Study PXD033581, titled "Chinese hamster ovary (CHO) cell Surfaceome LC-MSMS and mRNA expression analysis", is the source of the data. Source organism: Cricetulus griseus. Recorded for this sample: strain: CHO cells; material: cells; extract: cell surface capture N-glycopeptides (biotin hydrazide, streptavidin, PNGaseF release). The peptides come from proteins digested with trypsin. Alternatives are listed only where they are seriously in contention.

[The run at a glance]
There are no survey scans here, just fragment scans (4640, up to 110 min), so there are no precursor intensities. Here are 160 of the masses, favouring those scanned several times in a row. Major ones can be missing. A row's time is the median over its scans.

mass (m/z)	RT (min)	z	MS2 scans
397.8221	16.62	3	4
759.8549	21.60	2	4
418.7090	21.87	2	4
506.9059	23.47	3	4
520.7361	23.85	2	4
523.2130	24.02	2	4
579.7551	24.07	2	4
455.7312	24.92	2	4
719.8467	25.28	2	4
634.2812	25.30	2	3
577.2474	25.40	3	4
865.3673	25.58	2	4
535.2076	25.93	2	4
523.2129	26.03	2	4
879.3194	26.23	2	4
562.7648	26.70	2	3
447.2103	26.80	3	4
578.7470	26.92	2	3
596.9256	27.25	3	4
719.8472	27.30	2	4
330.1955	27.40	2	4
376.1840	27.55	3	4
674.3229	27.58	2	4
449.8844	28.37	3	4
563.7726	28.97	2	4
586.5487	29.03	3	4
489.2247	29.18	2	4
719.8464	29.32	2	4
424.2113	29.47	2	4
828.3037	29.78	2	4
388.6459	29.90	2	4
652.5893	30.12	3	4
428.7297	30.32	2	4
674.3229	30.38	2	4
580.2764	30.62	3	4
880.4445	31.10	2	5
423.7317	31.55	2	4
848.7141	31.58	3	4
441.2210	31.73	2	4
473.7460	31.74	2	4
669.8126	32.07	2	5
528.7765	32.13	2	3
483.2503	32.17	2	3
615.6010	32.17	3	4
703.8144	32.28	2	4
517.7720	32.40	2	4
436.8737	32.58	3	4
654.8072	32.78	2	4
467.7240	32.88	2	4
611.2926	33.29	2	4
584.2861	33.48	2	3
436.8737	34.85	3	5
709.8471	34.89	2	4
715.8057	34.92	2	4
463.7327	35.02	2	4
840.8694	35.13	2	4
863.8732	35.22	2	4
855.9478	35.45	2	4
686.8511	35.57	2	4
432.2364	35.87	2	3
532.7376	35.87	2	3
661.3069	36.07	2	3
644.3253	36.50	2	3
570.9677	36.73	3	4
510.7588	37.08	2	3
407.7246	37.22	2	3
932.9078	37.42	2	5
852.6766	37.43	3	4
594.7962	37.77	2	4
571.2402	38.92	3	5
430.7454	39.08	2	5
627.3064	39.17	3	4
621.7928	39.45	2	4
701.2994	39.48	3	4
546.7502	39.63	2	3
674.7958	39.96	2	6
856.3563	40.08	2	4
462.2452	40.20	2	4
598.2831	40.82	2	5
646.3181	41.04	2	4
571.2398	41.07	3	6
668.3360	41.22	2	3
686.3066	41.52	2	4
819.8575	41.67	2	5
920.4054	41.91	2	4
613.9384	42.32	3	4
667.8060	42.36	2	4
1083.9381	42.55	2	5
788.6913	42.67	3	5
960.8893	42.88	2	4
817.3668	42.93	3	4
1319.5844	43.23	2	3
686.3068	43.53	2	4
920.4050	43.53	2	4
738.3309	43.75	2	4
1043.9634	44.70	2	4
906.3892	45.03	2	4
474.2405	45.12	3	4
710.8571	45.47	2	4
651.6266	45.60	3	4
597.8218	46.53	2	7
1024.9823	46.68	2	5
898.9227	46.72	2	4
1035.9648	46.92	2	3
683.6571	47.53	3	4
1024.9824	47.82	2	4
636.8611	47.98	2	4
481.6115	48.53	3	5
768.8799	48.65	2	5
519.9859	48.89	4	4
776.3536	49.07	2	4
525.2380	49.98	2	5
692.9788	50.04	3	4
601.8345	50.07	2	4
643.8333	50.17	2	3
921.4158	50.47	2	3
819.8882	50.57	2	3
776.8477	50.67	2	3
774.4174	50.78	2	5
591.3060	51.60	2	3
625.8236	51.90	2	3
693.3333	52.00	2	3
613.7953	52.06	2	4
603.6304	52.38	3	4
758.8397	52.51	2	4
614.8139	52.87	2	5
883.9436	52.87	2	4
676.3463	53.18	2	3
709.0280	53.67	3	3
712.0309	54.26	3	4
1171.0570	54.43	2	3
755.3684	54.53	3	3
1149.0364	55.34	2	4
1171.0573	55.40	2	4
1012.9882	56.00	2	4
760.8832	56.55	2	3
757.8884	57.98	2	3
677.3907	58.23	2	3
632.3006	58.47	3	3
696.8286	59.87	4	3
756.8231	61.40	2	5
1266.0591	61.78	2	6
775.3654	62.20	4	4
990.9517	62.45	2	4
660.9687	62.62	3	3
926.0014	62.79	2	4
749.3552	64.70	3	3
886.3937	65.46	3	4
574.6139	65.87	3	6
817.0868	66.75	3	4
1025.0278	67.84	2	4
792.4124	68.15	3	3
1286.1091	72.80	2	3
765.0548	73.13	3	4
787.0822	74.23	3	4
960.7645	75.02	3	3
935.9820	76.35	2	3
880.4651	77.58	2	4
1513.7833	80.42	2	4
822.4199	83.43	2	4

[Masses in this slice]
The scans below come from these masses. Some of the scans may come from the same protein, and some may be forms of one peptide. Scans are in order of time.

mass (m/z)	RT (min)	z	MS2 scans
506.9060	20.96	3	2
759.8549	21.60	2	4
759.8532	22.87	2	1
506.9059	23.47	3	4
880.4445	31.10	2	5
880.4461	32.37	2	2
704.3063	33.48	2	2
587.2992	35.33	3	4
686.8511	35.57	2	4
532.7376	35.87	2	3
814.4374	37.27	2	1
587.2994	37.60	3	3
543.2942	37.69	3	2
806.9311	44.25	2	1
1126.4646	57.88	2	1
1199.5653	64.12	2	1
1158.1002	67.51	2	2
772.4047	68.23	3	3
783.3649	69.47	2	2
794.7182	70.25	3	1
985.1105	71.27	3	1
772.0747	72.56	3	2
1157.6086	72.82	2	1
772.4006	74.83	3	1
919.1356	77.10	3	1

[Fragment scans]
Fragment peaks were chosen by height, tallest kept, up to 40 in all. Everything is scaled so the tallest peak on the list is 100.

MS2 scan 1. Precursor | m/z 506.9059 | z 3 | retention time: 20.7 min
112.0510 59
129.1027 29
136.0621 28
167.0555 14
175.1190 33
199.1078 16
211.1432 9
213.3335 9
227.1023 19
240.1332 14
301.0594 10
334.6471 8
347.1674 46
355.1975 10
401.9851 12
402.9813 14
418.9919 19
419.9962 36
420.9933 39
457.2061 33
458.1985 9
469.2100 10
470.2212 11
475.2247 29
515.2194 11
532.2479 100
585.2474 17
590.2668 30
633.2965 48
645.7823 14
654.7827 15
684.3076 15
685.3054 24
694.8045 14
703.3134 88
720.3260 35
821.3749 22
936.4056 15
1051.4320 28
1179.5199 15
Ion assignments: y1 (175.1190), y3 (347.1674), y4 (475.2247), y5 (532.2479), y6 (633.2965), y7 (720.3260), y8 (821.3749), y9 (936.4056), y10 (1051.4320), y11 (1179.5199), y11(2+) (590.2668), y12(2+) (654.7827), y13(2+) (703.3134), y13(3+) (469.2100), b2 (211.1432), y4-NH3 (458.1985), y5-NH3 (515.2194), y12-H2O(2+) (645.7823), y13-NH3(2+) (694.8045), internal-PE-CO (199.1078), internal-PE (227.1023), internal-PEK (355.1975), internal-PEKN(+0.98) (470.2212), internal-PEKN(+0.98)D (585.2474)
Suggested sequence: IPEKN(+0.98)DTSTGQGDR 98%
From: Integrin alpha-V (I79_010178, G3HHR9)

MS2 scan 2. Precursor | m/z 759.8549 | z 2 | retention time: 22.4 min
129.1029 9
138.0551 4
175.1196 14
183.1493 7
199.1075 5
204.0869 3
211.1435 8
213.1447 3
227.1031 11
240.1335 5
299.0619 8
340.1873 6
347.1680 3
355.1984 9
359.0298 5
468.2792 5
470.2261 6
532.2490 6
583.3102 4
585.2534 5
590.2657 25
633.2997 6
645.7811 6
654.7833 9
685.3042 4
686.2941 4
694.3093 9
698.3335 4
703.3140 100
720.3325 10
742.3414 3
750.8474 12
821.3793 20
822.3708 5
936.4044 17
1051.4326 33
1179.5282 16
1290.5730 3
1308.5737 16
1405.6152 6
Same neutral mass as scan 1, in a different charge state, but 2 min later. Shared peaks include that scan's y7, y8, y9, y10, y11, y11(2+), y12(2+) and y13(2+).
Ion assignments: y1 (175.1196), y3 (347.1680), y5 (532.2490), y6 (633.2997), y7 (720.3325), y8 (821.3793), y9 (936.4044), y10 (1051.4326), y11 (1179.5282), y11(2+) (590.2657), y12 (1308.5737), y12(2+) (654.7833), y13 (1405.6152), y13(2+) (703.3140), b2 (211.1435), b3 (340.1873), b4 (468.2792), b5 (583.3102), b6 (698.3335), y12-H2O (1290.5730), y12-H2O(2+) (645.7811), y13-H2O(2+) (694.3093), a2 (183.1493), parent-H2O(2+) (750.8474), internal-PE-CO (199.1075), internal-PE (227.1031), internal-PEK (355.1984), internal-PEKN(+0.98) (470.2261), internal-PEKN(+0.98)D (585.2534)
Suggested sequence: IPEKN(+0.98)DTSTGQGDR 99%
From: Integrin alpha-V (I79_010178, G3HHR9)

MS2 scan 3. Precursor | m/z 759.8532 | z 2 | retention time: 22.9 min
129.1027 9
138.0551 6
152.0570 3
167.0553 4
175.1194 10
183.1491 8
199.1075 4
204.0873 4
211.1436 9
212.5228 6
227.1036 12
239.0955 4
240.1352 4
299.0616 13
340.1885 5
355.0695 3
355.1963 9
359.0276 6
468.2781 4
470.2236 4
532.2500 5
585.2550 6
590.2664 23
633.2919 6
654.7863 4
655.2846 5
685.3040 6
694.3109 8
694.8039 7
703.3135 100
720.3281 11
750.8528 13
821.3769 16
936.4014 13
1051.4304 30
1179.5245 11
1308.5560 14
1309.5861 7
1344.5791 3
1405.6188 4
Same precursor as scan 2. Shared peaks include that scan's y9, y10, y11, y11(2+), y12, y12(2+), y13 and y13(2+).
Ion assignments: y1 (175.1194), y5 (532.2500), y6 (633.2919), y7 (720.3281), y8 (821.3769), y9 (936.4014), y10 (1051.4304), y11 (1179.5245), y11(2+) (590.2664), y12 (1308.5560), y12(2+) (654.7863), y13 (1405.6188), y13(2+) (703.3135), b2 (211.1436), b3 (340.1885), b4 (468.2781), b13 (1344.5791), y13-H2O(2+) (694.3109), y13-NH3(2+) (694.8039), a2 (183.1491), parent-H2O(2+) (750.8528), internal-PE-CO (199.1075), internal-PE (227.1036), internal-PEK (355.1963), internal-PEKN(+0.98) (470.2236), internal-PEKN(+0.98)D (585.2550), y12(2+) isotope (655.2846)
Suggested sequence: IPEKN(+0.98)DTSTGQGDR 99%
From: Integrin alpha-V (I79_010178, G3HHR9)

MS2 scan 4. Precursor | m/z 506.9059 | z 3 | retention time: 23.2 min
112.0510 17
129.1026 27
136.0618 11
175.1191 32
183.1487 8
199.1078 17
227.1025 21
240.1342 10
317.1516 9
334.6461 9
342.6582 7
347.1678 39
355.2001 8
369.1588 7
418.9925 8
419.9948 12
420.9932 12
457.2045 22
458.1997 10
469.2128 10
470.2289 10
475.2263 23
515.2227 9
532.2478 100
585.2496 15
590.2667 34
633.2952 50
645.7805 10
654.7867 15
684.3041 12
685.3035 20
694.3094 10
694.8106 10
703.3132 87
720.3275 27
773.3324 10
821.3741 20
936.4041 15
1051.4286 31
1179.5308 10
Same precursor as scan 1, but 2 min later. The peaks in common include scan 1's y8, y9, y10, y11, y11(2+), y12(2+), y13(2+) and y13(3+).
Ion assignments: y1 (175.1191), y3 (347.1678), y4 (475.2263), y5 (532.2478), y6 (633.2952), y6(2+) (317.1516), y7 (720.3275), y8 (821.3741), y9 (936.4041), y10 (1051.4286), y11 (1179.5308), y11(2+) (590.2667), y12(2+) (654.7867), y13(2+) (703.3132), y13(3+) (469.2128), y4-NH3 (458.1997), y5-NH3 (515.2227), y12-H2O(2+) (645.7805), y13-H2O(2+) (694.3094), a2 (183.1487), internal-PE-CO (199.1078), internal-PE (227.1025), internal-PEK (355.2001), internal-PEKN(+0.98)D (585.2496), y13-H2O(2+) isotope (694.8106)
Suggested sequence: IPEKN(+0.98)DTSTGQGDR 99%
From: Integrin alpha-V (I79_010178, G3HHR9)

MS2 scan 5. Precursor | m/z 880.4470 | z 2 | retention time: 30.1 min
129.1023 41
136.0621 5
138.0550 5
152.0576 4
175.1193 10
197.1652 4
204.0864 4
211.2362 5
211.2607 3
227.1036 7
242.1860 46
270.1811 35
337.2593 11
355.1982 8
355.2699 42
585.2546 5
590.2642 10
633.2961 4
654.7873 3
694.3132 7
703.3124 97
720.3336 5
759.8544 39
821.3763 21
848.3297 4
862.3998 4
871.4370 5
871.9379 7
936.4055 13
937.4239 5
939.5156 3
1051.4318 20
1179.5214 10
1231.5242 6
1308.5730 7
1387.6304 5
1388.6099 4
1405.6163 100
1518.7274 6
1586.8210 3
Against scan 1, this peptide measures about 241.18 Da heavier. Recurring here: scan 1's y7, y8, y9, y10, y11, y11(2+), y12(2+) and y13(2+).
Ion assignments: y1 (175.1193), y6 (633.2961), y7 (720.3336), y8 (821.3763), y9 (936.4055), y10 (1051.4318), y11 (1179.5214), y11(2+) (590.2642), y12 (1308.5730), y12(2+) (654.7873), y13 (1405.6163), y13(2+) (703.3124), y14 (1518.7274), y14(2+) (759.8544), b2 (242.1860), b3 (355.2699), b8 (939.5156), y13-H2O (1387.6304), y13-NH3 (1388.6099), y13-H2O(2+) (694.3132), b3-H2O (337.2593), parent-H2O(2+) (871.4370), parent-NH3(2+) (871.9379), internal-PE (227.1036), internal-PEK (355.1982), internal-PEKN(+0.98)D (585.2546)
Suggested sequence: IKIPEKN(+0.98)DTSTGQGDR 99%
From: Integrin alpha-V (I79_010178, G3HHR9)

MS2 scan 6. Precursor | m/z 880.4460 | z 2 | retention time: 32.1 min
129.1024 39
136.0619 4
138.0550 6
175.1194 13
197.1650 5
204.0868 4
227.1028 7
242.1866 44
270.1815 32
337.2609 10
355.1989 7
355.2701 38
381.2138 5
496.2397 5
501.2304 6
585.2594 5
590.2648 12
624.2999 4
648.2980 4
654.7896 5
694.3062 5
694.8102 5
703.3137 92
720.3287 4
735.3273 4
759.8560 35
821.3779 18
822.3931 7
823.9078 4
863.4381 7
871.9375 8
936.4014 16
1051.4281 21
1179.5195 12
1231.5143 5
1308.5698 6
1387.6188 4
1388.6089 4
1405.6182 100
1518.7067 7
The same precursor as scan 5, but 2 min later. The peaks in common include scan 5's y11, y11(2+), y12, y12(2+), y13, y13(2+), y14 and y14(2+).
Ion assignments: y1 (175.1194), y7 (720.3287), y8 (821.3779), y9 (936.4014), y10 (1051.4281), y11 (1179.5195), y11(2+) (590.2648), y12 (1308.5698), y12(2+) (654.7896), y13 (1405.6182), y13(2+) (703.3137), y14 (1518.7067), y14(2+) (759.8560), y15(2+) (823.9078), b2 (242.1866), b3 (355.2701), y13-H2O (1387.6188), y13-NH3 (1388.6089), y13-H2O(2+) (694.3062), b3-H2O (337.2609), parent-NH3(2+) (871.9375), internal-PE (227.1028), internal-PEK (355.1989), y13-H2O(2+) isotope (694.8102)
Suggested sequence: IKIPEKN(+0.98)DTSTGQGDR 99%
From: Integrin alpha-V (I79_010178, G3HHR9)

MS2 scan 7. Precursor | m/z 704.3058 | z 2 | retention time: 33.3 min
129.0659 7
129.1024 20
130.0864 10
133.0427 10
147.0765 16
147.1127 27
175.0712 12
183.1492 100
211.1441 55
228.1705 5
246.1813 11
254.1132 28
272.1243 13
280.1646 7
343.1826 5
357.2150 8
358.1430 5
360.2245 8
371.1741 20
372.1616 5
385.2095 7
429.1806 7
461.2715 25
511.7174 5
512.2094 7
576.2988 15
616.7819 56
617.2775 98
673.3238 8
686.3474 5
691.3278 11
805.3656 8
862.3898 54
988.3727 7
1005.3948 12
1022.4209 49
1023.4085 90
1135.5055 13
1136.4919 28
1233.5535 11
Ion assignments: y1 (147.1127), y2 (246.1813), y3 (360.2245), y4 (461.2715), y5 (576.2988), y6 (691.3278), y7 (805.3656), y8 (862.3898), y9 (1023.4085), y9(2+) (512.2094), y10 (1136.4919), y11 (1233.5535), y11(2+) (617.2775), b2 (175.0712), b3 (272.1243), b4 (385.2095), y1-H2O (129.1024), y1-NH3 (130.0864), y2-H2O (228.1705), y6-H2O (673.3238), y9-H2O (1005.3948), b3-H2O (254.1132), a2 (147.0765), a4 (357.2150), internal-PL-CO (183.1492), internal-PL (211.1441), internal-PLC[+58.0055] (372.1616), internal-PLC[+58.0055]G (429.1806)
Suggested sequence: SSPLC[+58.0055]GNN[+0.9840]DTNVK 85%
From: Solute carrier family 7 (cationic amino acid transporter, y+ system), member 1 (Slc7a1, A0A8C2QLB8)

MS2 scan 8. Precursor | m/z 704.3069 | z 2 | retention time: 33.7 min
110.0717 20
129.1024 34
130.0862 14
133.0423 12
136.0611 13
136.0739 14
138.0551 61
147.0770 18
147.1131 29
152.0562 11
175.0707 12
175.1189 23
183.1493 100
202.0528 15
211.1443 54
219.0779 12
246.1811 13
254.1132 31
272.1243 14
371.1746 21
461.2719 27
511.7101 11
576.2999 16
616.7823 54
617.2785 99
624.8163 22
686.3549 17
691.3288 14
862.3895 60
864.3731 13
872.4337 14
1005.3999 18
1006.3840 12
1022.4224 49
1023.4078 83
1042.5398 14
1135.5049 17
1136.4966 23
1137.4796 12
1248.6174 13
The same precursor as scan 7 and at about the same time. The peaks in common include scan 7's y2, y4, y5, y6, y8, y9, y10 and y11(2+).
Ion assignments: y1 (147.1131), y2 (246.1811), y4 (461.2719), y5 (576.2999), y6 (691.3288), y8 (862.3895), y9 (1023.4078), y10 (1136.4966), y11(2+) (617.2785), b2 (175.0707), b3 (272.1243), y1-H2O (129.1024), y1-NH3 (130.0862), y9-H2O (1005.3999), y9-NH3 (1006.3840), b3-H2O (254.1132), a2 (147.0770), internal-PL-CO (183.1493), internal-PL (211.1443)
Suggested sequence: SSPLC[+58.0055]GNN[+0.9840]DTNVK 85%
From: Solute carrier family 7 (cationic amino acid transporter, y+ system), member 1 (Slc7a1, A0A8C2QLB8)

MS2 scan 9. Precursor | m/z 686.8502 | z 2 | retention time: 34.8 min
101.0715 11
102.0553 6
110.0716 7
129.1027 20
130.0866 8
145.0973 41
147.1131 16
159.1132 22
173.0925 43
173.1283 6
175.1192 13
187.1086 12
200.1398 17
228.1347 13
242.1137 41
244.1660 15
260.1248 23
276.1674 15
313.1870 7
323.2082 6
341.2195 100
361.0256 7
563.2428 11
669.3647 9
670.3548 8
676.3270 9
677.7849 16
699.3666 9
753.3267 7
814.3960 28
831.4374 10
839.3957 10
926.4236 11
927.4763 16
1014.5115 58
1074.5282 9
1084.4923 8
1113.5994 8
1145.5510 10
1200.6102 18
Ion assignments: y1 (147.1131), y2 (244.1660), y3 (341.2195), y6 (699.3666), y7 (814.3960), y8 (927.4763), y9 (1014.5115), y11 (1200.6102), b2 (173.0925), b3 (260.1248), y1-H2O (129.1027), y1-NH3 (130.0866), y3-H2O (323.2082), b3-H2O (242.1137), a2 (145.0973), internal-SV-CO (159.1132), internal-SV (187.1086), Imm-Q (101.0715), Imm-E (102.0553)
Suggested sequence: TASVSIN(+0.98)QTEPPK 99%
From: Ephrin type-A receptor 2 (Epha2, A0A9J7FB39)

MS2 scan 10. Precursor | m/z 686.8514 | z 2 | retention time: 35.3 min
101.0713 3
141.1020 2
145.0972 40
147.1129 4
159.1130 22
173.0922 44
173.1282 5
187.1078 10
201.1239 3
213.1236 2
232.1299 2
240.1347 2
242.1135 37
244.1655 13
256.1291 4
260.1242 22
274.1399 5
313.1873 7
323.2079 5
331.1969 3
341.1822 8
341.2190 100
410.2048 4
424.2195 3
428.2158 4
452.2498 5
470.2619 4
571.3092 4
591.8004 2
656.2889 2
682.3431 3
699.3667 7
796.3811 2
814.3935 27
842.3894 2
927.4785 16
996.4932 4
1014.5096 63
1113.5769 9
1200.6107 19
The same precursor as scan 9. The peaks in common include scan 9's y1, y2, y3, y6, y7, y8, y9 and y11.
Ion assignments: y1 (147.1129), y2 (244.1655), y3 (341.2190), y4 (470.2619), y5 (571.3092), y6 (699.3667), y7 (814.3935), y8 (927.4785), y9 (1014.5096), y10 (1113.5769), y11 (1200.6107), b2 (173.0922), b3 (260.1242), y3-H2O (323.2079), y4-H2O (452.2498), y6-NH3 (682.3431), y7-H2O (796.3811), y9-H2O (996.4932), y11-H2O(2+) (591.8004), b3-H2O (242.1135), b4-H2O (341.1822), b5-H2O (428.2158), a2 (145.0972), a3 (232.1299), internal-SV-CO (159.1130), internal-SI-CO (173.1282), internal-SV (187.1078), internal-SI (201.1239), internal-SVS-H2O (256.1291), internal-SVS (274.1399), Imm-Q (101.0713)
Suggested sequence: TASVSIN(+0.98)QTEPPK 99%
From: Ephrin type-A receptor 2 (Epha2, A0A9J7FB39)

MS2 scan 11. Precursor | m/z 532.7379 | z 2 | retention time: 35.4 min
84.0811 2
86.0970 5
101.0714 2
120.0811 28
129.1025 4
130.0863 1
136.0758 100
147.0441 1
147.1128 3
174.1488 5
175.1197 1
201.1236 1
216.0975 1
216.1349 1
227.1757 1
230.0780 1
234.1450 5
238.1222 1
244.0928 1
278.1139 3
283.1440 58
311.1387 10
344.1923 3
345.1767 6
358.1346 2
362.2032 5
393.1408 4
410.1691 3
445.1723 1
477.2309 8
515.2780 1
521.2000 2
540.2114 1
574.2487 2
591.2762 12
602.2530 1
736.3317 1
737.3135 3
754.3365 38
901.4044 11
Ion assignments: y1 (147.1128), y2 (234.1450), y3 (362.2032), y4 (477.2309), y5 (591.2762), y6 (754.3365), y7 (901.4044), b2 (311.1387), y1-H2O (129.1025), y1-NH3 (130.0863), y2-H2O (216.1349), y3-H2O (344.1923), y3-NH3 (345.1767), y5-NH3 (574.2487), y6-H2O (736.3317), y6-NH3 (737.3135), a2 (283.1440), internal-QS (216.0975), internal-NN(+0.98) (230.0780), internal-N(+0.98)Q (244.0928), internal-YN (278.1139), internal-NN(+0.98)Q (358.1346), internal-YNN(+0.98) (393.1408), internal-YNN(+0.98)Q (521.2000), internal-FYNN(+0.98) (540.2114), Imm-K-NH3 (84.0811), Imm-Q (101.0714), Imm-F (120.0811), Imm-Y (136.0758)
Suggested sequence: YFYNN(+0.98)QSK 99%
From: Calcitonin gene-related peptide type 1 receptor (I79_013440, G3HRJ5)

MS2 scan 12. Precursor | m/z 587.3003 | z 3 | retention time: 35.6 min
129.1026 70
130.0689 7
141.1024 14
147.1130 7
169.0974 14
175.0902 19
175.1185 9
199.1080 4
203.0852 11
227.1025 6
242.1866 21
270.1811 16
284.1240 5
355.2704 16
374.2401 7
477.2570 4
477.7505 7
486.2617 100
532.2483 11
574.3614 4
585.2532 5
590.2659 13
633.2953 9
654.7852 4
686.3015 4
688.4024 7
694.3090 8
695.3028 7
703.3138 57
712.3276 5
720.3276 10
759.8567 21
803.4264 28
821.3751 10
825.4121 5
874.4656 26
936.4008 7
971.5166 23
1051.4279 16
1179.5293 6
Same neutral mass as scan 5, at another charge, but 5 min later. The peaks in common include that scan's y8, y9, y10, y11, y11(2+), y12(2+), y13(2+) and y14(2+).
Ion assignments: y1 (175.1185), y5 (532.2483), y6 (633.2953), y7 (720.3276), y8 (821.3751), y9 (936.4008), y10 (1051.4279), y11 (1179.5293), y11(2+) (590.2659), y12(2+) (654.7852), y13(2+) (703.3138), y14(2+) (759.8567), b2 (242.1866), b3 (355.2704), y13-H2O(2+) (694.3090), internal-PEKN(+0.98)D (585.2532), internal-PEKN(+0.98)DT (686.3015)
Suggested sequence: IKIPEKN(+0.98)DTSTGQGDR 99%
From: Integrin alpha-V (I79_010178, G3HHR9)

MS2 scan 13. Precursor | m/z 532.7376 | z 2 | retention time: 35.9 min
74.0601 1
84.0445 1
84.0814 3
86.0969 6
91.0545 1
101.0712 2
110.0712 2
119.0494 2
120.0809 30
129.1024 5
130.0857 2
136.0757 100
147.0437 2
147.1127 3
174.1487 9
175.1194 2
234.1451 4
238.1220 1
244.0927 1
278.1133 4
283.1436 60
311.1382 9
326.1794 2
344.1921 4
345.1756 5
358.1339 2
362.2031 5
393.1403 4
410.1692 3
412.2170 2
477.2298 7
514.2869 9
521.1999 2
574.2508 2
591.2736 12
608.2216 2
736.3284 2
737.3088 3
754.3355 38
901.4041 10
The same precursor as scan 11. Shared peaks include that scan's b2, y1, y2, y3, y4, y5, y6 and y7.
Ion assignments: y1 (147.1127), y2 (234.1451), y3 (362.2031), y4 (477.2298), y5 (591.2736), y6 (754.3355), y7 (901.4041), b2 (311.1382), y1-H2O (129.1024), y1-NH3 (130.0857), y3-H2O (344.1921), y3-NH3 (345.1756), y5-NH3 (574.2508), y6-H2O (736.3284), y6-NH3 (737.3088), a2 (283.1436), internal-N(+0.98)Q (244.0927), internal-YN (278.1133), internal-NN(+0.98)Q (358.1339), internal-YNN(+0.98) (393.1403), internal-YNN(+0.98)Q (521.1999), Imm-Q-NH3 (84.0445), Imm-K-NH3 (84.0814), Imm-Q (101.0712), Imm-F (120.0809), Imm-Y (136.0757)
Suggested sequence: YFYNN(+0.98)QSK 99%
From: Calcitonin gene-related peptide type 1 receptor (I79_013440, G3HRJ5)

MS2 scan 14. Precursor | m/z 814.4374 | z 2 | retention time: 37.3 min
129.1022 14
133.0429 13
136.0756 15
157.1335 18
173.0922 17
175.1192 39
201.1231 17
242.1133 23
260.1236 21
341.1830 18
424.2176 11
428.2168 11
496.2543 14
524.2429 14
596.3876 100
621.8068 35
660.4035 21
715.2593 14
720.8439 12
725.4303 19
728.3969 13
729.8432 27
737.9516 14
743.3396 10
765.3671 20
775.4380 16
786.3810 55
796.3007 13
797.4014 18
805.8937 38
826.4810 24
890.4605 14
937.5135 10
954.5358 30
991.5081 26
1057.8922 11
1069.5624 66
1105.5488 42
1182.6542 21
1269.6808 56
Compared with scan 10, this peptide measures about 255.17 Da heavier. Shared peaks include scan 10's b2 and b3. Moved by the same mass: scan 10's y3 to 596.3876 (y5 here), y4 to 725.4303 (y6 here), y5 to 826.4810 (y7 here), y6 to 954.5358 (y8 here), y7 to 1069.5624 (y9 here).
Ion assignments: y1 (175.1192), y5 (596.3876), y6 (725.4303), y7 (826.4810), y8 (954.5358), y9 (1069.5624), y10 (1182.6542), y11 (1269.6808), y13(2+) (728.3969), b2 (173.0922), b3 (260.1236), y8-NH3 (937.5135), b3-H2O (242.1133), b4-H2O (341.1830), b5-H2O (428.2168), internal-SI (201.1231)
Suggested sequence: TASVSIN(+0.98)QTEPPKVR 99%
From: Ephrin type-A receptor 2 (Epha2, A0A9J7FB39)

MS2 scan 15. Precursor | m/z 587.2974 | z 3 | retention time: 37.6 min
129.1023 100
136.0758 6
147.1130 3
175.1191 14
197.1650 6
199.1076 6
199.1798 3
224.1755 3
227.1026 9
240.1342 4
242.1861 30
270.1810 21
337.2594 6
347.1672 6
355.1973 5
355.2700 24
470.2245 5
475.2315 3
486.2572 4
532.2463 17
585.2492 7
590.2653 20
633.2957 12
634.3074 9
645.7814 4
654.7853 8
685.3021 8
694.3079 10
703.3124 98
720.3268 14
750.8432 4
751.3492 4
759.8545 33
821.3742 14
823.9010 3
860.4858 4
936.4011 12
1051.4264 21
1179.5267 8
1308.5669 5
The same neutral mass as scan 6, in a different charge state, but 5 min later. The peaks in common include scan 6's y10, y11, y11(2+), y12, y12(2+), y13(2+), y14(2+) and y15(2+).
Ion assignments: y1 (175.1191), y3 (347.1672), y5 (532.2463), y6 (633.2957), y7 (720.3268), y8 (821.3742), y9 (936.4011), y10 (1051.4264), y11 (1179.5267), y11(2+) (590.2653), y12 (1308.5669), y12(2+) (654.7853), y13(2+) (703.3124), y14(2+) (759.8545), y15(2+) (823.9010), b2 (242.1861), b3 (355.2700), y12-H2O(2+) (645.7814), y13-H2O(2+) (694.3079), y14-H2O(2+) (750.8432), b2-H2O (224.1755), b3-H2O (337.2594), internal-PE-CO (199.1076), internal-PE (227.1026), internal-PEK (355.1973), internal-PEKN(+0.98) (470.2245), internal-PEKN(+0.98)D (585.2492), y14-H2O(2+) isotope (751.3492)
Suggested sequence: IKIPEKN(+0.98)DTSTGQGDR 99%
From: Integrin alpha-V (I79_010178, G3HHR9)

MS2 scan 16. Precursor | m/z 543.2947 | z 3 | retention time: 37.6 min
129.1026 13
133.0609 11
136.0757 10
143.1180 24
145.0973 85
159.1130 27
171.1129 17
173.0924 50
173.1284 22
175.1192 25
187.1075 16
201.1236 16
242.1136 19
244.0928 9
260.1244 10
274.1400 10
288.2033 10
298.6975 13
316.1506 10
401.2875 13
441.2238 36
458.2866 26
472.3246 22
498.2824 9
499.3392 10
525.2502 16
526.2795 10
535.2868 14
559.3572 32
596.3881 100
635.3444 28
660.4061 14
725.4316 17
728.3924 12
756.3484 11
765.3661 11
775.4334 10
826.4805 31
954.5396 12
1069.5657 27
The same neutral mass as scan 14, at another charge and at about the same time. The peaks in common include scan 14's b3, y1, y5, y6, y7, y8, y9 and y13(2+).
Ion assignments: y1 (175.1192), y4 (499.3392), y5 (596.3881), y5(2+) (298.6975), y6 (725.4316), y7 (826.4805), y8 (954.5396), y9 (1069.5657), y9(2+) (535.2868), y11(2+) (635.3444), y13(2+) (728.3924), b2 (173.0924), b3 (260.1244), y9-H2O(2+) (526.2795), b3-H2O (242.1136), a2 (145.0973), internal-SV-CO (159.1130), internal-SI-CO (173.1284), internal-SV (187.1075), internal-SI (201.1236), internal-N(+0.98)Q (244.0928), internal-SVS (274.1400), internal-SIN(+0.98) (316.1506)
Suggested sequence: TASVSIN(+0.98)QTEPPKVR 99%
From: Ephrin type-A receptor 2 (Epha2, A0A9J7FB39)

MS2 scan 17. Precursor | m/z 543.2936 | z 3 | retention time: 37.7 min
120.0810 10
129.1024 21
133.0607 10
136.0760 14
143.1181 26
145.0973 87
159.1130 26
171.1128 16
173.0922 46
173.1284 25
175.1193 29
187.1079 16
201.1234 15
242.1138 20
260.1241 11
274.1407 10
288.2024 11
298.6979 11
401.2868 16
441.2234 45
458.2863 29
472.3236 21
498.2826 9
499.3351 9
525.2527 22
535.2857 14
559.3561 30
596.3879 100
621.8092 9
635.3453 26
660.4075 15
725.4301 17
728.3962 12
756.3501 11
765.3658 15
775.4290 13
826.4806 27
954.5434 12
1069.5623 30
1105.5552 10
The same neutral mass as scan 14, in a different charge state and at about the same time. The peaks in common include that scan's b3, y1, y5, y6, y7, y8, y9 and y13(2+).
Ion assignments: y1 (175.1193), y4 (499.3351), y5 (596.3879), y5(2+) (298.6979), y6 (725.4301), y7 (826.4806), y8 (954.5434), y9 (1069.5623), y9(2+) (535.2857), y11(2+) (635.3453), y13(2+) (728.3962), b2 (173.0922), b3 (260.1241), b3-H2O (242.1138), a2 (145.0973), internal-SV-CO (159.1130), internal-SI-CO (173.1284), internal-SV (187.1079), internal-SI (201.1234), internal-SVS (274.1407)
Suggested sequence: TASVSIN(+0.98)QTEPPKVR 98%
From: Ephrin type-A receptor 2 (Epha2, A0A9J7FB39)

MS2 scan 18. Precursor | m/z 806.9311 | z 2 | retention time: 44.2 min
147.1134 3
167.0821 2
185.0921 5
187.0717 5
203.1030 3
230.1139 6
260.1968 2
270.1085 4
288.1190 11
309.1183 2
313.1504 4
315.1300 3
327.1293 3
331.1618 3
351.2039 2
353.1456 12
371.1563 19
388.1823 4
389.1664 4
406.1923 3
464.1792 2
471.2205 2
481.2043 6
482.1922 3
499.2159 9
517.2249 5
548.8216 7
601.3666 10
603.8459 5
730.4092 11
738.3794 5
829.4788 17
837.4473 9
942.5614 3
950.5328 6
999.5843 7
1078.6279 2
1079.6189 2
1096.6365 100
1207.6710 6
Ion assignments: y1 (147.1134), y2 (260.1968), y6 (601.3666), y7 (730.4092), y8 (829.4788), y9 (942.5614), y10 (999.5843), y11 (1096.6365), y11(2+) (548.8216), b2 (187.0717), b3 (288.1190), b4 (389.1664), b5 (517.2249), y11-H2O (1078.6279), y11-NH3 (1079.6189), y12-NH3 (1207.6710), y12-H2O(2+) (603.8459), b3-H2O (270.1085), b4-H2O (371.1563), b5-H2O (499.2159), internal-TT-H2O (185.0921), internal-TT (203.1030), internal-TQ (230.1139), internal-TTQ-H2O (313.1504), internal-TTQ (331.1618)
Suggested sequence: AN(+0.98)TTQPGIVEGGQVLK 98%
From: Integrin alpha-V (I79_010178, G3HHR9)

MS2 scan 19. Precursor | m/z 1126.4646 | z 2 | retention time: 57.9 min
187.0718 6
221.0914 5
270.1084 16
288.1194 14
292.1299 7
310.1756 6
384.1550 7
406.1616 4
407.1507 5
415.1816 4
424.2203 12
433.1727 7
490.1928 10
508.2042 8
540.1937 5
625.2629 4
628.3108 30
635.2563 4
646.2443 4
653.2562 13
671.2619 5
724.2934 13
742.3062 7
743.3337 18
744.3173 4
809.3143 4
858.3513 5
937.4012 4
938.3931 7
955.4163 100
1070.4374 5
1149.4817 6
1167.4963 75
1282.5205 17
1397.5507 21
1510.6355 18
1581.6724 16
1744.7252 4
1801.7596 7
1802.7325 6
Ion assignments: y2 (310.1756), y3 (424.2203), y5 (628.3108), y6 (743.3337), y8 (955.4163), y9 (1070.4374), y10 (1167.4963), y11 (1282.5205), y12 (1397.5507), y13 (1510.6355), y14 (1581.6724), y15 (1744.7252), y16 (1801.7596), b2 (187.0718), b3 (288.1194), b5 (508.2042), b6 (671.2619), b7 (742.3062), y8-H2O (937.4012), y8-NH3 (938.3931), y10-H2O (1149.4817), b3-H2O (270.1084), b4-H2O (433.1727), b5-H2O (490.1928), b6-H2O (653.2562), b7-H2O (724.2934), internal-YG (221.0914), internal-GYA (292.1299), internal-YGY (384.1550), internal-ALDD (415.1816), internal-PDPDD (540.1937), internal-PDDGFN (646.2443)
Suggested sequence: N(+0.98)ATYGYALDDPDPDDGFNYK 99%
From: Calumenin (Calu, A0A3L7IID9)

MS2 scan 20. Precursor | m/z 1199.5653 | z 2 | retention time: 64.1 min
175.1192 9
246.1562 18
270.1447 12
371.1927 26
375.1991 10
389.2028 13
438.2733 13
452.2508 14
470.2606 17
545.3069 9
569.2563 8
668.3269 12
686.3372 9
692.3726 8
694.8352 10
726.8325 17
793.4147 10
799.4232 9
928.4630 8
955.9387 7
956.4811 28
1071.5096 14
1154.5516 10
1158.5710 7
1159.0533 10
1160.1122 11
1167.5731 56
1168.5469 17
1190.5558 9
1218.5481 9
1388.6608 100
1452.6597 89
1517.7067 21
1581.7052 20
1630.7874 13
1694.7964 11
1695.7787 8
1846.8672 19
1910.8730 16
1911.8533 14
Ion assignments: y1 (175.1192), y2 (246.1562), y3 (375.1991), y5 (545.3069), y6 (692.3726), y7 (793.4147), y8 (956.4811), y9 (1071.5096), y10 (1218.5481), y12 (1452.6597), y12(2+) (726.8325), y13 (1581.7052), y14 (1694.7964), y16 (1910.8730), y16(2+) (955.9387), b4 (389.2028), y10-CH4SO (1154.5516), y12-CH4SO (1388.6608), y12-CH4SO(2+) (694.8352), y13-CH4SO (1517.7067), y14-CH4SO (1630.7874), y16-CH4SO (1846.8672), b3-H2O (270.1447), b4-H2O (371.1927), b5-H2O (470.2606), b7-H2O (686.3372), b8-H2O (799.4232), b9-H2O (928.4630), parent-CH4SO(2+) (1167.5731), parent-H2O(2+) (1190.5558)
Suggested sequence: TSVTVSELEPHM(+15.99)N(+0.98)YTFAVEAR 99%
From: Ephrin type-A receptor 2 (Epha2, A0A9J7FB39)

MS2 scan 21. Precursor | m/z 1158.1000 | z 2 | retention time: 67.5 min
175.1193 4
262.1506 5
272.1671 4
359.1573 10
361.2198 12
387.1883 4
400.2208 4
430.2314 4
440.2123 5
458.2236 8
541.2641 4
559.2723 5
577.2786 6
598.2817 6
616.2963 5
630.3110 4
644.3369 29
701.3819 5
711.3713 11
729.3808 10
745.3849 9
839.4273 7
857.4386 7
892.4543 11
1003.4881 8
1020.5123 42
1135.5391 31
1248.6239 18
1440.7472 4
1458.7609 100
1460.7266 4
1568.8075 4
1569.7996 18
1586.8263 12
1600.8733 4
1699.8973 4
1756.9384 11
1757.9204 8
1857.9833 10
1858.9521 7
Ion assignments: y1 (175.1193), y2 (262.1506), y3 (361.2198), y6 (644.3369), y7 (745.3849), y8 (892.4543), y9 (1020.5123), y10 (1135.5391), y11 (1248.6239), y13 (1458.7609), y14 (1586.8263), y15 (1699.8973), y16 (1756.9384), y17 (1857.9833), b4 (359.1573), b5 (458.2236), b6 (559.2723), b7 (616.2963), b8 (729.3808), b9 (857.4386), y9-NH3 (1003.4881), y13-H2O (1440.7472), y14-H2O (1568.8075), y14-NH3 (1569.7996), b5-H2O (440.2123), b6-H2O (541.2641), b7-H2O (598.2817), b8-H2O (711.3713), b9-H2O (839.4273), a5 (430.2314), a8 (701.3819), internal-ADVT (387.1883), internal-TGLQ (400.2208)
Suggested sequence: TAADVTGLQPILN(+0.98)QFTPAN(+0.98)VSR 99%
From: Integrin alpha-V (I79_010178, G3HHR9)

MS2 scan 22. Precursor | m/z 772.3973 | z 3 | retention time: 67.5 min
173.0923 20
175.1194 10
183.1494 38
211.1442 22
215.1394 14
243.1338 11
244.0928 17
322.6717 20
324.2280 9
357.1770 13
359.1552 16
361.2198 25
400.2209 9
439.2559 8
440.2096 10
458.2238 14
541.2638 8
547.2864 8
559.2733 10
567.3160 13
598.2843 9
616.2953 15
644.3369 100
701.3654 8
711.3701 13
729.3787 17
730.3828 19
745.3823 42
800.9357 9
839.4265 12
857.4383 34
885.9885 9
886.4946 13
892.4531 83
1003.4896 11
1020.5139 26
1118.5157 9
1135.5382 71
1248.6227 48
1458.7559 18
Same neutral mass as scan 21, at another charge and at about the same time. Shared peaks include that scan's y3, y6, y7, y8, y9, y10, y11 and y13.
Ion assignments: y1 (175.1194), y3 (361.2198), y5 (547.2864), y6 (644.3369), y6(2+) (322.6717), y7 (745.3823), y8 (892.4531), y9 (1020.5139), y10 (1135.5382), y11 (1248.6227), y13 (1458.7559), b2 (173.0923), b4 (359.1552), b5 (458.2238), b6 (559.2733), b7 (616.2953), b8 (729.3787), b9 (857.4383), y9-NH3 (1003.4896), y10-NH3 (1118.5157), b5-H2O (440.2096), b6-H2O (541.2638), b7-H2O (598.2843), b8-H2O (711.3701), b9-H2O (839.4265), internal-PI-CO (183.1494), internal-PI (211.1442), internal-N(+0.98)Q (244.0928), internal-PIL (324.2280), internal-LN(+0.98)Q (357.1770), internal-TGLQ (400.2209), internal-PILN(+0.98) (439.2559), internal-PILN(+0.98)Q (567.3160)
Suggested sequence: TAADVTGLQPILN(+0.98)QFTPAN(+0.98)VSR 99%
From: Integrin alpha-V (I79_010178, G3HHR9)

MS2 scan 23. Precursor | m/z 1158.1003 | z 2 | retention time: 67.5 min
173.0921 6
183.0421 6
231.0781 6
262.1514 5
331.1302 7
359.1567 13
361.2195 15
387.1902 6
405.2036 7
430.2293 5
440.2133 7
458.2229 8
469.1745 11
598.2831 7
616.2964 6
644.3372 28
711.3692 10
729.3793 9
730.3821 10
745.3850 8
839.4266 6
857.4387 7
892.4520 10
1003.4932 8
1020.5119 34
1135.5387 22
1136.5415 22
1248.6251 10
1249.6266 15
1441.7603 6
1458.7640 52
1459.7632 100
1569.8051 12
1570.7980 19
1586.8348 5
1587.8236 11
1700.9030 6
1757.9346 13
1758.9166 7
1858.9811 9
The same precursor as scan 21 and at about the same time. Recurring here: that scan's y3, y6, y7, y8, y9, y10, y11 and y13.
Ion assignments: y2 (262.1514), y3 (361.2195), y6 (644.3372), y7 (745.3850), y8 (892.4520), y9 (1020.5119), y10 (1135.5387), y11 (1248.6251), y13 (1458.7640), b2 (173.0921), b4 (359.1567), b5 (458.2229), b7 (616.2964), b8 (729.3793), b9 (857.4387), y9-NH3 (1003.4932), y14-NH3 (1569.8051), b5-H2O (440.2133), b7-H2O (598.2831), b8-H2O (711.3692), b9-H2O (839.4266), a5 (430.2293), internal-ADVT (387.1902), y10 isotope (1136.5415), y11 isotope (1249.6266), y14-NH3 isotope (1570.7980)
Suggested sequence: TAADVTGLQPILN(+0.98)QFTPAN(+0.98)VSR 99%
From: Integrin alpha-V (I79_010178, G3HHR9)

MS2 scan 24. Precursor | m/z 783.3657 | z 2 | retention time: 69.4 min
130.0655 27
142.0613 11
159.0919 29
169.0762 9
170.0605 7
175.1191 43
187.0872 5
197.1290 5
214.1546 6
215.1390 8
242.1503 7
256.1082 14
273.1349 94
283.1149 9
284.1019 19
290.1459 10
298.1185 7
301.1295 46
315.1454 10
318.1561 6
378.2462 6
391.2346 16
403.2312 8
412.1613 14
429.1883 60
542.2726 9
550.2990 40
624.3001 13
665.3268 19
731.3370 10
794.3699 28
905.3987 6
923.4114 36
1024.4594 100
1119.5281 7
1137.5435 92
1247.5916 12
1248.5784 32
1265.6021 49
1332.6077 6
Ion assignments: y1 (175.1191), y2 (290.1459), y3 (403.2312), y4 (550.2990), y5 (665.3268), y6 (794.3699), y7 (923.4114), y8 (1024.4594), y9 (1137.5435), y10 (1265.6021), b2 (301.1295), b3 (429.1883), b4 (542.2726), y7-H2O (905.3987), y9-H2O (1119.5281), y10-H2O (1247.5916), y10-NH3 (1248.5784), y10-H2O(2+) (624.3001), b2-NH3 (284.1019), b3-NH3 (412.1613), a2 (273.1349), internal-LT-H2O (197.1290), internal-QL-CO (214.1546), internal-LT (215.1390), internal-QL (242.1503), internal-WQ (315.1454), Imm-W (159.0919)
Suggested sequence: NWQLTEEDFLN(+0.98)R 99%
From: Solute carrier family 7 (cationic amino acid transporter, y+ system), member 1 (Slc7a1, A0A8C2QLB8)

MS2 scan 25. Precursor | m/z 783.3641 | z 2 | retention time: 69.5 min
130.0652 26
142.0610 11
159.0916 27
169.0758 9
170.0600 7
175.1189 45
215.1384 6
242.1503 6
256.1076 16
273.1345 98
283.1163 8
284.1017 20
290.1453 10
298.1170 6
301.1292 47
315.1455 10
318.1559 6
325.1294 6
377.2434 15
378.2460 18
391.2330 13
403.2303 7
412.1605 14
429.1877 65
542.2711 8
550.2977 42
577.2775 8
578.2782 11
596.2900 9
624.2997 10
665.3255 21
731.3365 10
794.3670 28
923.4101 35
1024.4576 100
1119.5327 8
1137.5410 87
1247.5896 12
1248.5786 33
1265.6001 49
Same precursor as scan 24 and at about the same time. Shared peaks include that scan's y3, y4, y5, y6, y7, y8, y9 and y10.
Ion assignments: y1 (175.1189), y2 (290.1453), y3 (403.2303), y4 (550.2977), y5 (665.3255), y6 (794.3670), y7 (923.4101), y8 (1024.4576), y9 (1137.5410), y10 (1265.6001), b2 (301.1292), b3 (429.1877), b4 (542.2711), y9-H2O (1119.5327), y10-H2O (1247.5896), y10-NH3 (1248.5786), y10-H2O(2+) (624.2997), b2-H2O (283.1163), b2-NH3 (284.1017), b3-NH3 (412.1605), a2 (273.1345), internal-LT (215.1384), internal-QL (242.1503), internal-WQ (315.1455), Imm-W (159.0916)
Suggested sequence: NWQLTEEDFLN(+0.98)R 99%
From: Solute carrier family 7 (cationic amino acid transporter, y+ system), member 1 (Slc7a1, A0A8C2QLB8)

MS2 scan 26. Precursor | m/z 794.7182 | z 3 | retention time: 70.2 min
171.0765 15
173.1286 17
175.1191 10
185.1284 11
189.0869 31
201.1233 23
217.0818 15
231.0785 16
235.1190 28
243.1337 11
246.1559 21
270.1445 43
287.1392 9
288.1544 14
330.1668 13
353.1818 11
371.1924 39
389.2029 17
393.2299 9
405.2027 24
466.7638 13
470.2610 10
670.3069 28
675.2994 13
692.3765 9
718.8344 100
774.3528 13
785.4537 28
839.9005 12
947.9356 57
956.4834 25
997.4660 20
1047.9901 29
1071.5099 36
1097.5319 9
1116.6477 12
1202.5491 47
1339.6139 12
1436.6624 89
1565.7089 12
Compared with scan 20, this peptide measures about 15.98 Da lighter. The peaks in common include that scan's b4, y1, y2, y6, y8 and y9. Shifted by that mass, divided by the ion's charge: scan 20's y10 to 1202.5491, y12 to 1436.6624, y12(2+) to 718.8344, y13 to 1565.7089, y16(2+) to 947.9356.
Ion assignments: y1 (175.1191), y2 (246.1559), y6 (692.3765), y8 (956.4834), y9 (1071.5099), y10 (1202.5491), y11 (1339.6139), y11(2+) (670.3069), y12 (1436.6624), y12(2+) (718.8344), y13 (1565.7089), y14(2+) (839.9005), y16(2+) (947.9356), y17(2+) (997.4660), y18(2+) (1047.9901), y19(2+) (1097.5319), b2 (189.0869), b3 (288.1544), b4 (389.2029), y13-H2O(2+) (774.3528), b2-H2O (171.0765), b3-H2O (270.1445), b4-H2O (371.1924), b5-H2O (470.2610), internal-VT-CO (173.1286), internal-VT (201.1233), internal-SE (217.0818), internal-PH (235.1190), internal-EL (243.1337), internal-SEL (330.1668)
Suggested sequence: TSVTVSELEPHMN(+0.98)YTFAVEAR 99%
From: Ephrin type-A receptor 2 (Epha2, A0A9J7FB39)

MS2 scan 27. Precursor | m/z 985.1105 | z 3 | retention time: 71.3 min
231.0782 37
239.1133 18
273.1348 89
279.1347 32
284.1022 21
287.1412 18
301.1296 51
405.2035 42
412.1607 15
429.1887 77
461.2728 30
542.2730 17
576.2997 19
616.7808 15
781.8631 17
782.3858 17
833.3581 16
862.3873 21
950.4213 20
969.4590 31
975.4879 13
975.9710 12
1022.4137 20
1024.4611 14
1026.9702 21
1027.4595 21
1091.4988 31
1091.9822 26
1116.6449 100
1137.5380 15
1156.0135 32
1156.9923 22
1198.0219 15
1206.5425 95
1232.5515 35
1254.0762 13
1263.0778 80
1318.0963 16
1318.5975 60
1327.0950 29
Relative to scan 24, this peptide measures about 1387.59 Da heavier. Shared peaks include scan 24's b2, b3 and b4.
Ion assignments: y4 (461.2728), y5 (576.2997), y9 (1022.4137), y11 (1232.5515), y11(2+) (616.7808), y14(2+) (781.8631), y17(2+) (969.4590), y18(2+) (1026.9702), y19(2+) (1091.4988), y20(2+) (1156.0135), y21(2+) (1206.5425), y22(2+) (1263.0778), y23(2+) (1327.0950), b2 (301.1296), b3 (429.1887), b4 (542.2730), y21-NH3(2+) (1198.0219), y22-H2O(2+) (1254.0762), y23-H2O(2+) (1318.0963), y23-NH3(2+) (1318.5975), b2-NH3 (284.1022), b3-NH3 (412.1607), a2 (273.1348)
Suggested sequence: NWQLTEEDFLN[+0.9840]RSSPLC[+58.0055]GNNDTNVK 85%
From: Solute carrier family 7 (cationic amino acid transporter, y+ system), member 1 (Slc7a1, A0A8C2QLB8)

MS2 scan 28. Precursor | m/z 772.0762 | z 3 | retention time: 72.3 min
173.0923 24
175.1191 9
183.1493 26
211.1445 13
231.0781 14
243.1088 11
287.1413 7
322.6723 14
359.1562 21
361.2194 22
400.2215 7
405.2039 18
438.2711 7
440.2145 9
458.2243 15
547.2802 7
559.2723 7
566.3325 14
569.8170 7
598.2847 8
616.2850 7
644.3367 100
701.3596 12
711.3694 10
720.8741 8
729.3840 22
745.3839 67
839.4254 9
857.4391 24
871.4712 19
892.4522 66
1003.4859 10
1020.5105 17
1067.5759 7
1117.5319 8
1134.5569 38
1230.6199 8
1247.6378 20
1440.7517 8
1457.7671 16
Against scan 22, this peptide measures about 0.96 Da lighter. Recurring here: that scan's y1, y3, y5, y6, y6(2+), y7, y8 and y9. Moved by the same mass: scan 22's y10 to 1134.5569, y11 to 1247.6378, y13 to 1457.7671.
Ion assignments: y1 (175.1191), y3 (361.2194), y5 (547.2802), y6 (644.3367), y6(2+) (322.6723), y7 (745.3839), y8 (892.4522), y9 (1020.5105), y10 (1134.5569), y11 (1247.6378), y13 (1457.7671), b2 (173.0923), b4 (359.1562), b5 (458.2243), b6 (559.2723), b8 (729.3840), b9 (857.4391), b11 (1067.5759), y9-NH3 (1003.4859), y10-NH3 (1117.5319), y11-NH3 (1230.6199), y13-NH3 (1440.7517), y13-NH3(2+) (720.8741), b5-H2O (440.2145), b7-H2O (598.2847), b8-H2O (711.3694), b9-H2O (839.4254), internal-PI-CO (183.1493), internal-PI (211.1445), internal-NQ (243.1088), internal-TGLQ (400.2215), internal-PILN (438.2711), internal-PILNQ (566.3325)
Suggested sequence: TAADVTGLQPILNQFTPAN(+0.98)VSR 98%
From: Integrin alpha-V (I79_010178, G3HHR9)

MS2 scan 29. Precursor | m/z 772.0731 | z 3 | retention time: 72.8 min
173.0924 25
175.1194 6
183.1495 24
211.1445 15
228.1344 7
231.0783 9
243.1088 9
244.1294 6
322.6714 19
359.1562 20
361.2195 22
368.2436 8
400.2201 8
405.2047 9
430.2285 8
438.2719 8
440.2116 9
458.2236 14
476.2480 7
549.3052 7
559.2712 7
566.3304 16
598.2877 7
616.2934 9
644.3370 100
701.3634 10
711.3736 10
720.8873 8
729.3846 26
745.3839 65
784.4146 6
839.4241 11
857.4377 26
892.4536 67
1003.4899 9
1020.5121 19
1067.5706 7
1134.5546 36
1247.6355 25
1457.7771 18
Same precursor as scan 28. Recurring here: scan 28's y6, y6(2+), y7, y8, y9, y10, y11 and y13.
Ion assignments: y1 (175.1194), y3 (361.2195), y4 (476.2480), y6 (644.3370), y6(2+) (322.6714), y7 (745.3839), y8 (892.4536), y9 (1020.5121), y10 (1134.5546), y11 (1247.6355), y13 (1457.7771), b2 (173.0924), b3 (244.1294), b4 (359.1562), b5 (458.2236), b6 (559.2712), b7 (616.2934), b8 (729.3846), b9 (857.4377), b11 (1067.5706), y9-NH3 (1003.4899), y14-H2O(2+) (784.4146), b5-H2O (440.2116), b7-H2O (598.2877), b8-H2O (711.3736), b9-H2O (839.4241), a5 (430.2285), internal-PI-CO (183.1495), internal-PI (211.1445), internal-LN (228.1344), internal-NQ (243.1088), internal-TGLQ (400.2201), internal-PILN (438.2719), internal-PILNQ (566.3304)
Suggested sequence: TAADVTGLQPILNQFTPAN(+0.98)VSR 99%
From: Integrin alpha-V (I79_010178, G3HHR9)

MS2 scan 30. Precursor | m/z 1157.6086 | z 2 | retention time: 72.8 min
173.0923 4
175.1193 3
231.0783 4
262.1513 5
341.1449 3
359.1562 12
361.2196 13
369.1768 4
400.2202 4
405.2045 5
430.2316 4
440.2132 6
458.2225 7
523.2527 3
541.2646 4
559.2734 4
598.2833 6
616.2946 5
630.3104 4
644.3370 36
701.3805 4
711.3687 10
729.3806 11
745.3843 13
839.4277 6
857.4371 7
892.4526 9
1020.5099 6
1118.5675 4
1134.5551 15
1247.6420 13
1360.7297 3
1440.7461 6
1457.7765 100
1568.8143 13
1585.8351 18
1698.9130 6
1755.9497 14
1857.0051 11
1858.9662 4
Same neutral mass as scan 28, in a different charge state. Shared peaks include that scan's y3, y6, y7, y8, y9, y10, y11 and y13.
Ion assignments: y1 (175.1193), y2 (262.1513), y3 (361.2196), y6 (644.3370), y7 (745.3843), y8 (892.4526), y9 (1020.5099), y10 (1134.5551), y11 (1247.6420), y12 (1360.7297), y13 (1457.7765), y14 (1585.8351), y15 (1698.9130), y16 (1755.9497), b2 (173.0923), b4 (359.1562), b5 (458.2225), b6 (559.2734), b7 (616.2946), b8 (729.3806), b9 (857.4371), y13-NH3 (1440.7461), y14-NH3 (1568.8143), b4-H2O (341.1449), b5-H2O (440.2132), b6-H2O (541.2646), b7-H2O (598.2833), b8-H2O (711.3687), b9-H2O (839.4277), a5 (430.2316), a8 (701.3805), internal-TGLQ (400.2202)
Suggested sequence: TAADVTGLQPILNQFTPAN(+0.98)VSR 98%
From: Integrin alpha-V (I79_010178, G3HHR9)

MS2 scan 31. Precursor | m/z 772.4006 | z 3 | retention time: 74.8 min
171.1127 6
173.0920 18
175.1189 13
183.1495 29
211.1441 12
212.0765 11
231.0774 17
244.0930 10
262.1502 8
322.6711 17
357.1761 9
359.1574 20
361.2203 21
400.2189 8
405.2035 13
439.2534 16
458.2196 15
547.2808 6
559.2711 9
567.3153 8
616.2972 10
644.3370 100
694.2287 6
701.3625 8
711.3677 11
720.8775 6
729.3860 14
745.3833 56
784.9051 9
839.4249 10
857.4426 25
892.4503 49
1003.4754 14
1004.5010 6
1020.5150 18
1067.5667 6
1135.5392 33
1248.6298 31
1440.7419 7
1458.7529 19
The same neutral mass as scan 21, in a different charge state, but 7 min later. Recurring here: that scan's y3, y6, y7, y8, y9, y10, y11 and y13.
Ion assignments: y1 (175.1189), y2 (262.1502), y3 (361.2203), y5 (547.2808), y6 (644.3370), y6(2+) (322.6711), y7 (745.3833), y8 (892.4503), y9 (1020.5150), y10 (1135.5392), y11 (1248.6298), y13 (1458.7529), b2 (173.0920), b4 (359.1574), b5 (458.2196), b6 (559.2711), b7 (616.2972), b8 (729.3860), b9 (857.4426), b11 (1067.5667), y9-NH3 (1003.4754), y13-H2O (1440.7419), y13-H2O(2+) (720.8775), y14-H2O(2+) (784.9051), b8-H2O (711.3677), b9-H2O (839.4249), internal-GL (171.1127), internal-PI-CO (183.1495), internal-PI (211.1441), internal-N(+0.98)Q (244.0930), internal-LN(+0.98)Q (357.1761), internal-TGLQ (400.2189), internal-PILN(+0.98) (439.2534), internal-PILN(+0.98)Q (567.3153)
Suggested sequence: TAADVTGLQPILN(+0.98)QFTPAN(+0.98)VSR 99%
From: Integrin alpha-V (I79_010178, G3HHR9)

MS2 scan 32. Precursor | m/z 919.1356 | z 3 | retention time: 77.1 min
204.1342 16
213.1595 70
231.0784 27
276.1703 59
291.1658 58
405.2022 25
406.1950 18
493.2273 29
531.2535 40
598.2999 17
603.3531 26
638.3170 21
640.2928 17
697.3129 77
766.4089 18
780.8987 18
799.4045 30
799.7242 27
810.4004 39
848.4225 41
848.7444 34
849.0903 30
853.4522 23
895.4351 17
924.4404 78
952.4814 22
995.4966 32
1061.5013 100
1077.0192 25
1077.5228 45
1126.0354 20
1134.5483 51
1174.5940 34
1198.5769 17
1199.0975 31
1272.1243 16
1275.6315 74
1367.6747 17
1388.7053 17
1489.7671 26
Ion assignments: y2 (204.1342), y3 (291.1658), y4 (406.1950), y5 (493.2273), y6 (640.2928), y7 (697.3129), y8 (810.4004), y9 (924.4404), y10 (1061.5013), y10(2+) (531.2535), y11 (1174.5940), y12 (1275.6315), y12(2+) (638.3170), y13 (1388.7053), y14 (1489.7671), y15(2+) (780.8987), y17(2+) (895.4351), y19(2+) (995.4966), y20(2+) (1077.0192), y21(2+) (1134.5483), y22(2+) (1198.5769), y23(2+) (1272.1243), y23(3+) (848.4225), b2 (213.1595), b5 (603.3531), b6 (766.4089), b7 (853.4522), b10(2+) (598.2999), b12 (1367.6747), y21-NH3(2+) (1126.0354), internal-FK (276.1703), y20(2+) isotope (1077.5228)
Suggested sequence: VLFKN(+0.98)YSLNDATITLHNIGFSDSGK 98%
From: Nectin-3 (Nectin3, A0A8C2LJ26)

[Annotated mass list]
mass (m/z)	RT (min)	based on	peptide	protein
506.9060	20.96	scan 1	IPEKN(+0.98)DTSTGQGDR	Integrin alpha-V (G3HHR9)
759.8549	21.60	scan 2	IPEKN(+0.98)DTSTGQGDR	Integrin alpha-V (G3HHR9)
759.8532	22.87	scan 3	IPEKN(+0.98)DTSTGQGDR	Integrin alpha-V (G3HHR9)
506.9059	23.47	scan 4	IPEKN(+0.98)DTSTGQGDR	Integrin alpha-V (G3HHR9)
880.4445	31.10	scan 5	IKIPEKN(+0.98)DTSTGQGDR	Integrin alpha-V (G3HHR9)
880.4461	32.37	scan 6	IKIPEKN(+0.98)DTSTGQGDR	Integrin alpha-V (G3HHR9)
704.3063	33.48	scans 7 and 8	SSPLC[+58.0055]GNN[+0.9840]DTNVK	Slc7a1
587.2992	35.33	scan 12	IKIPEKN(+0.98)DTSTGQGDR	Integrin alpha-V (G3HHR9)
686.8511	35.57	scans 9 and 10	TASVSIN(+0.98)QTEPPK	Epha2
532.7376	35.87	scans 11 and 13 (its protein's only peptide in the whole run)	YFYNN(+0.98)QSK	Calcitonin gene-related peptide type 1 receptor (G3HRJ5) (rests on one peptide)
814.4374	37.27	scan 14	TASVSIN(+0.98)QTEPPKVR	Epha2
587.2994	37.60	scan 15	IKIPEKN(+0.98)DTSTGQGDR	Integrin alpha-V (G3HHR9)
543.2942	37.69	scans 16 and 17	TASVSIN(+0.98)QTEPPKVR	Epha2
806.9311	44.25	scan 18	AN(+0.98)TTQPGIVEGGQVLK	Integrin alpha-V (G3HHR9)
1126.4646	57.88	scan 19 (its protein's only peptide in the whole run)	N(+0.98)ATYGYALDDPDPDDGFNYK	Calu (rests on one peptide)
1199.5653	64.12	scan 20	TSVTVSELEPHM(+15.99)N(+0.98)YTFAVEAR	Epha2
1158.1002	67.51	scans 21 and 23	TAADVTGLQPILN(+0.98)QFTPAN(+0.98)VSR	Integrin alpha-V (G3HHR9)
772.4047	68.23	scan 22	TAADVTGLQPILN(+0.98)QFTPAN(+0.98)VSR	Integrin alpha-V (G3HHR9)
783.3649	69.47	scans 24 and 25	NWQLTEEDFLN(+0.98)R	Slc7a1
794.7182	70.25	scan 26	TSVTVSELEPHMN(+0.98)YTFAVEAR	Epha2
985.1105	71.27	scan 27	NWQLTEEDFLN[+0.9840]RSSPLC[+58.0055]GNNDTNVK	Slc7a1
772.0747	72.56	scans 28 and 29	TAADVTGLQPILNQFTPAN(+0.98)VSR	Integrin alpha-V (G3HHR9)
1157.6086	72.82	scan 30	TAADVTGLQPILNQFTPAN(+0.98)VSR	Integrin alpha-V (G3HHR9)
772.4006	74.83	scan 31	TAADVTGLQPILN(+0.98)QFTPAN(+0.98)VSR	Integrin alpha-V (G3HHR9)
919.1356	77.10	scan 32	VLFKN(+0.98)YSLNDATITLHNIGFSDSGK	Nectin3

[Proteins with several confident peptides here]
- Scans 1, 2, 3, 4, 5, 6, 12, 15, 18, 21, 22, 23, 28, 29, 30 and 31: 4 peptides of Integrin alpha-V (I79_010178, G3HHR9). These scans cover residues 10-25, 498-519 and 764-779 of its 944 residues.
- Scans 7, 8, 24, 25 and 27: 3 peptides of Solute carrier family 7 (cationic amino acid transporter, y+ system), member 1 (Slc7a1, A0A8C2QLB8). These scans cover residues 223-247 of its 635 residues.
- Scans 9, 10, 14, 16, 17, 20 and 26: 3 peptides of Ephrin type-A receptor 2 (Epha2, A0A9J7FB39). These scans cover residues 396-416 and 430-444 of its 977 residues.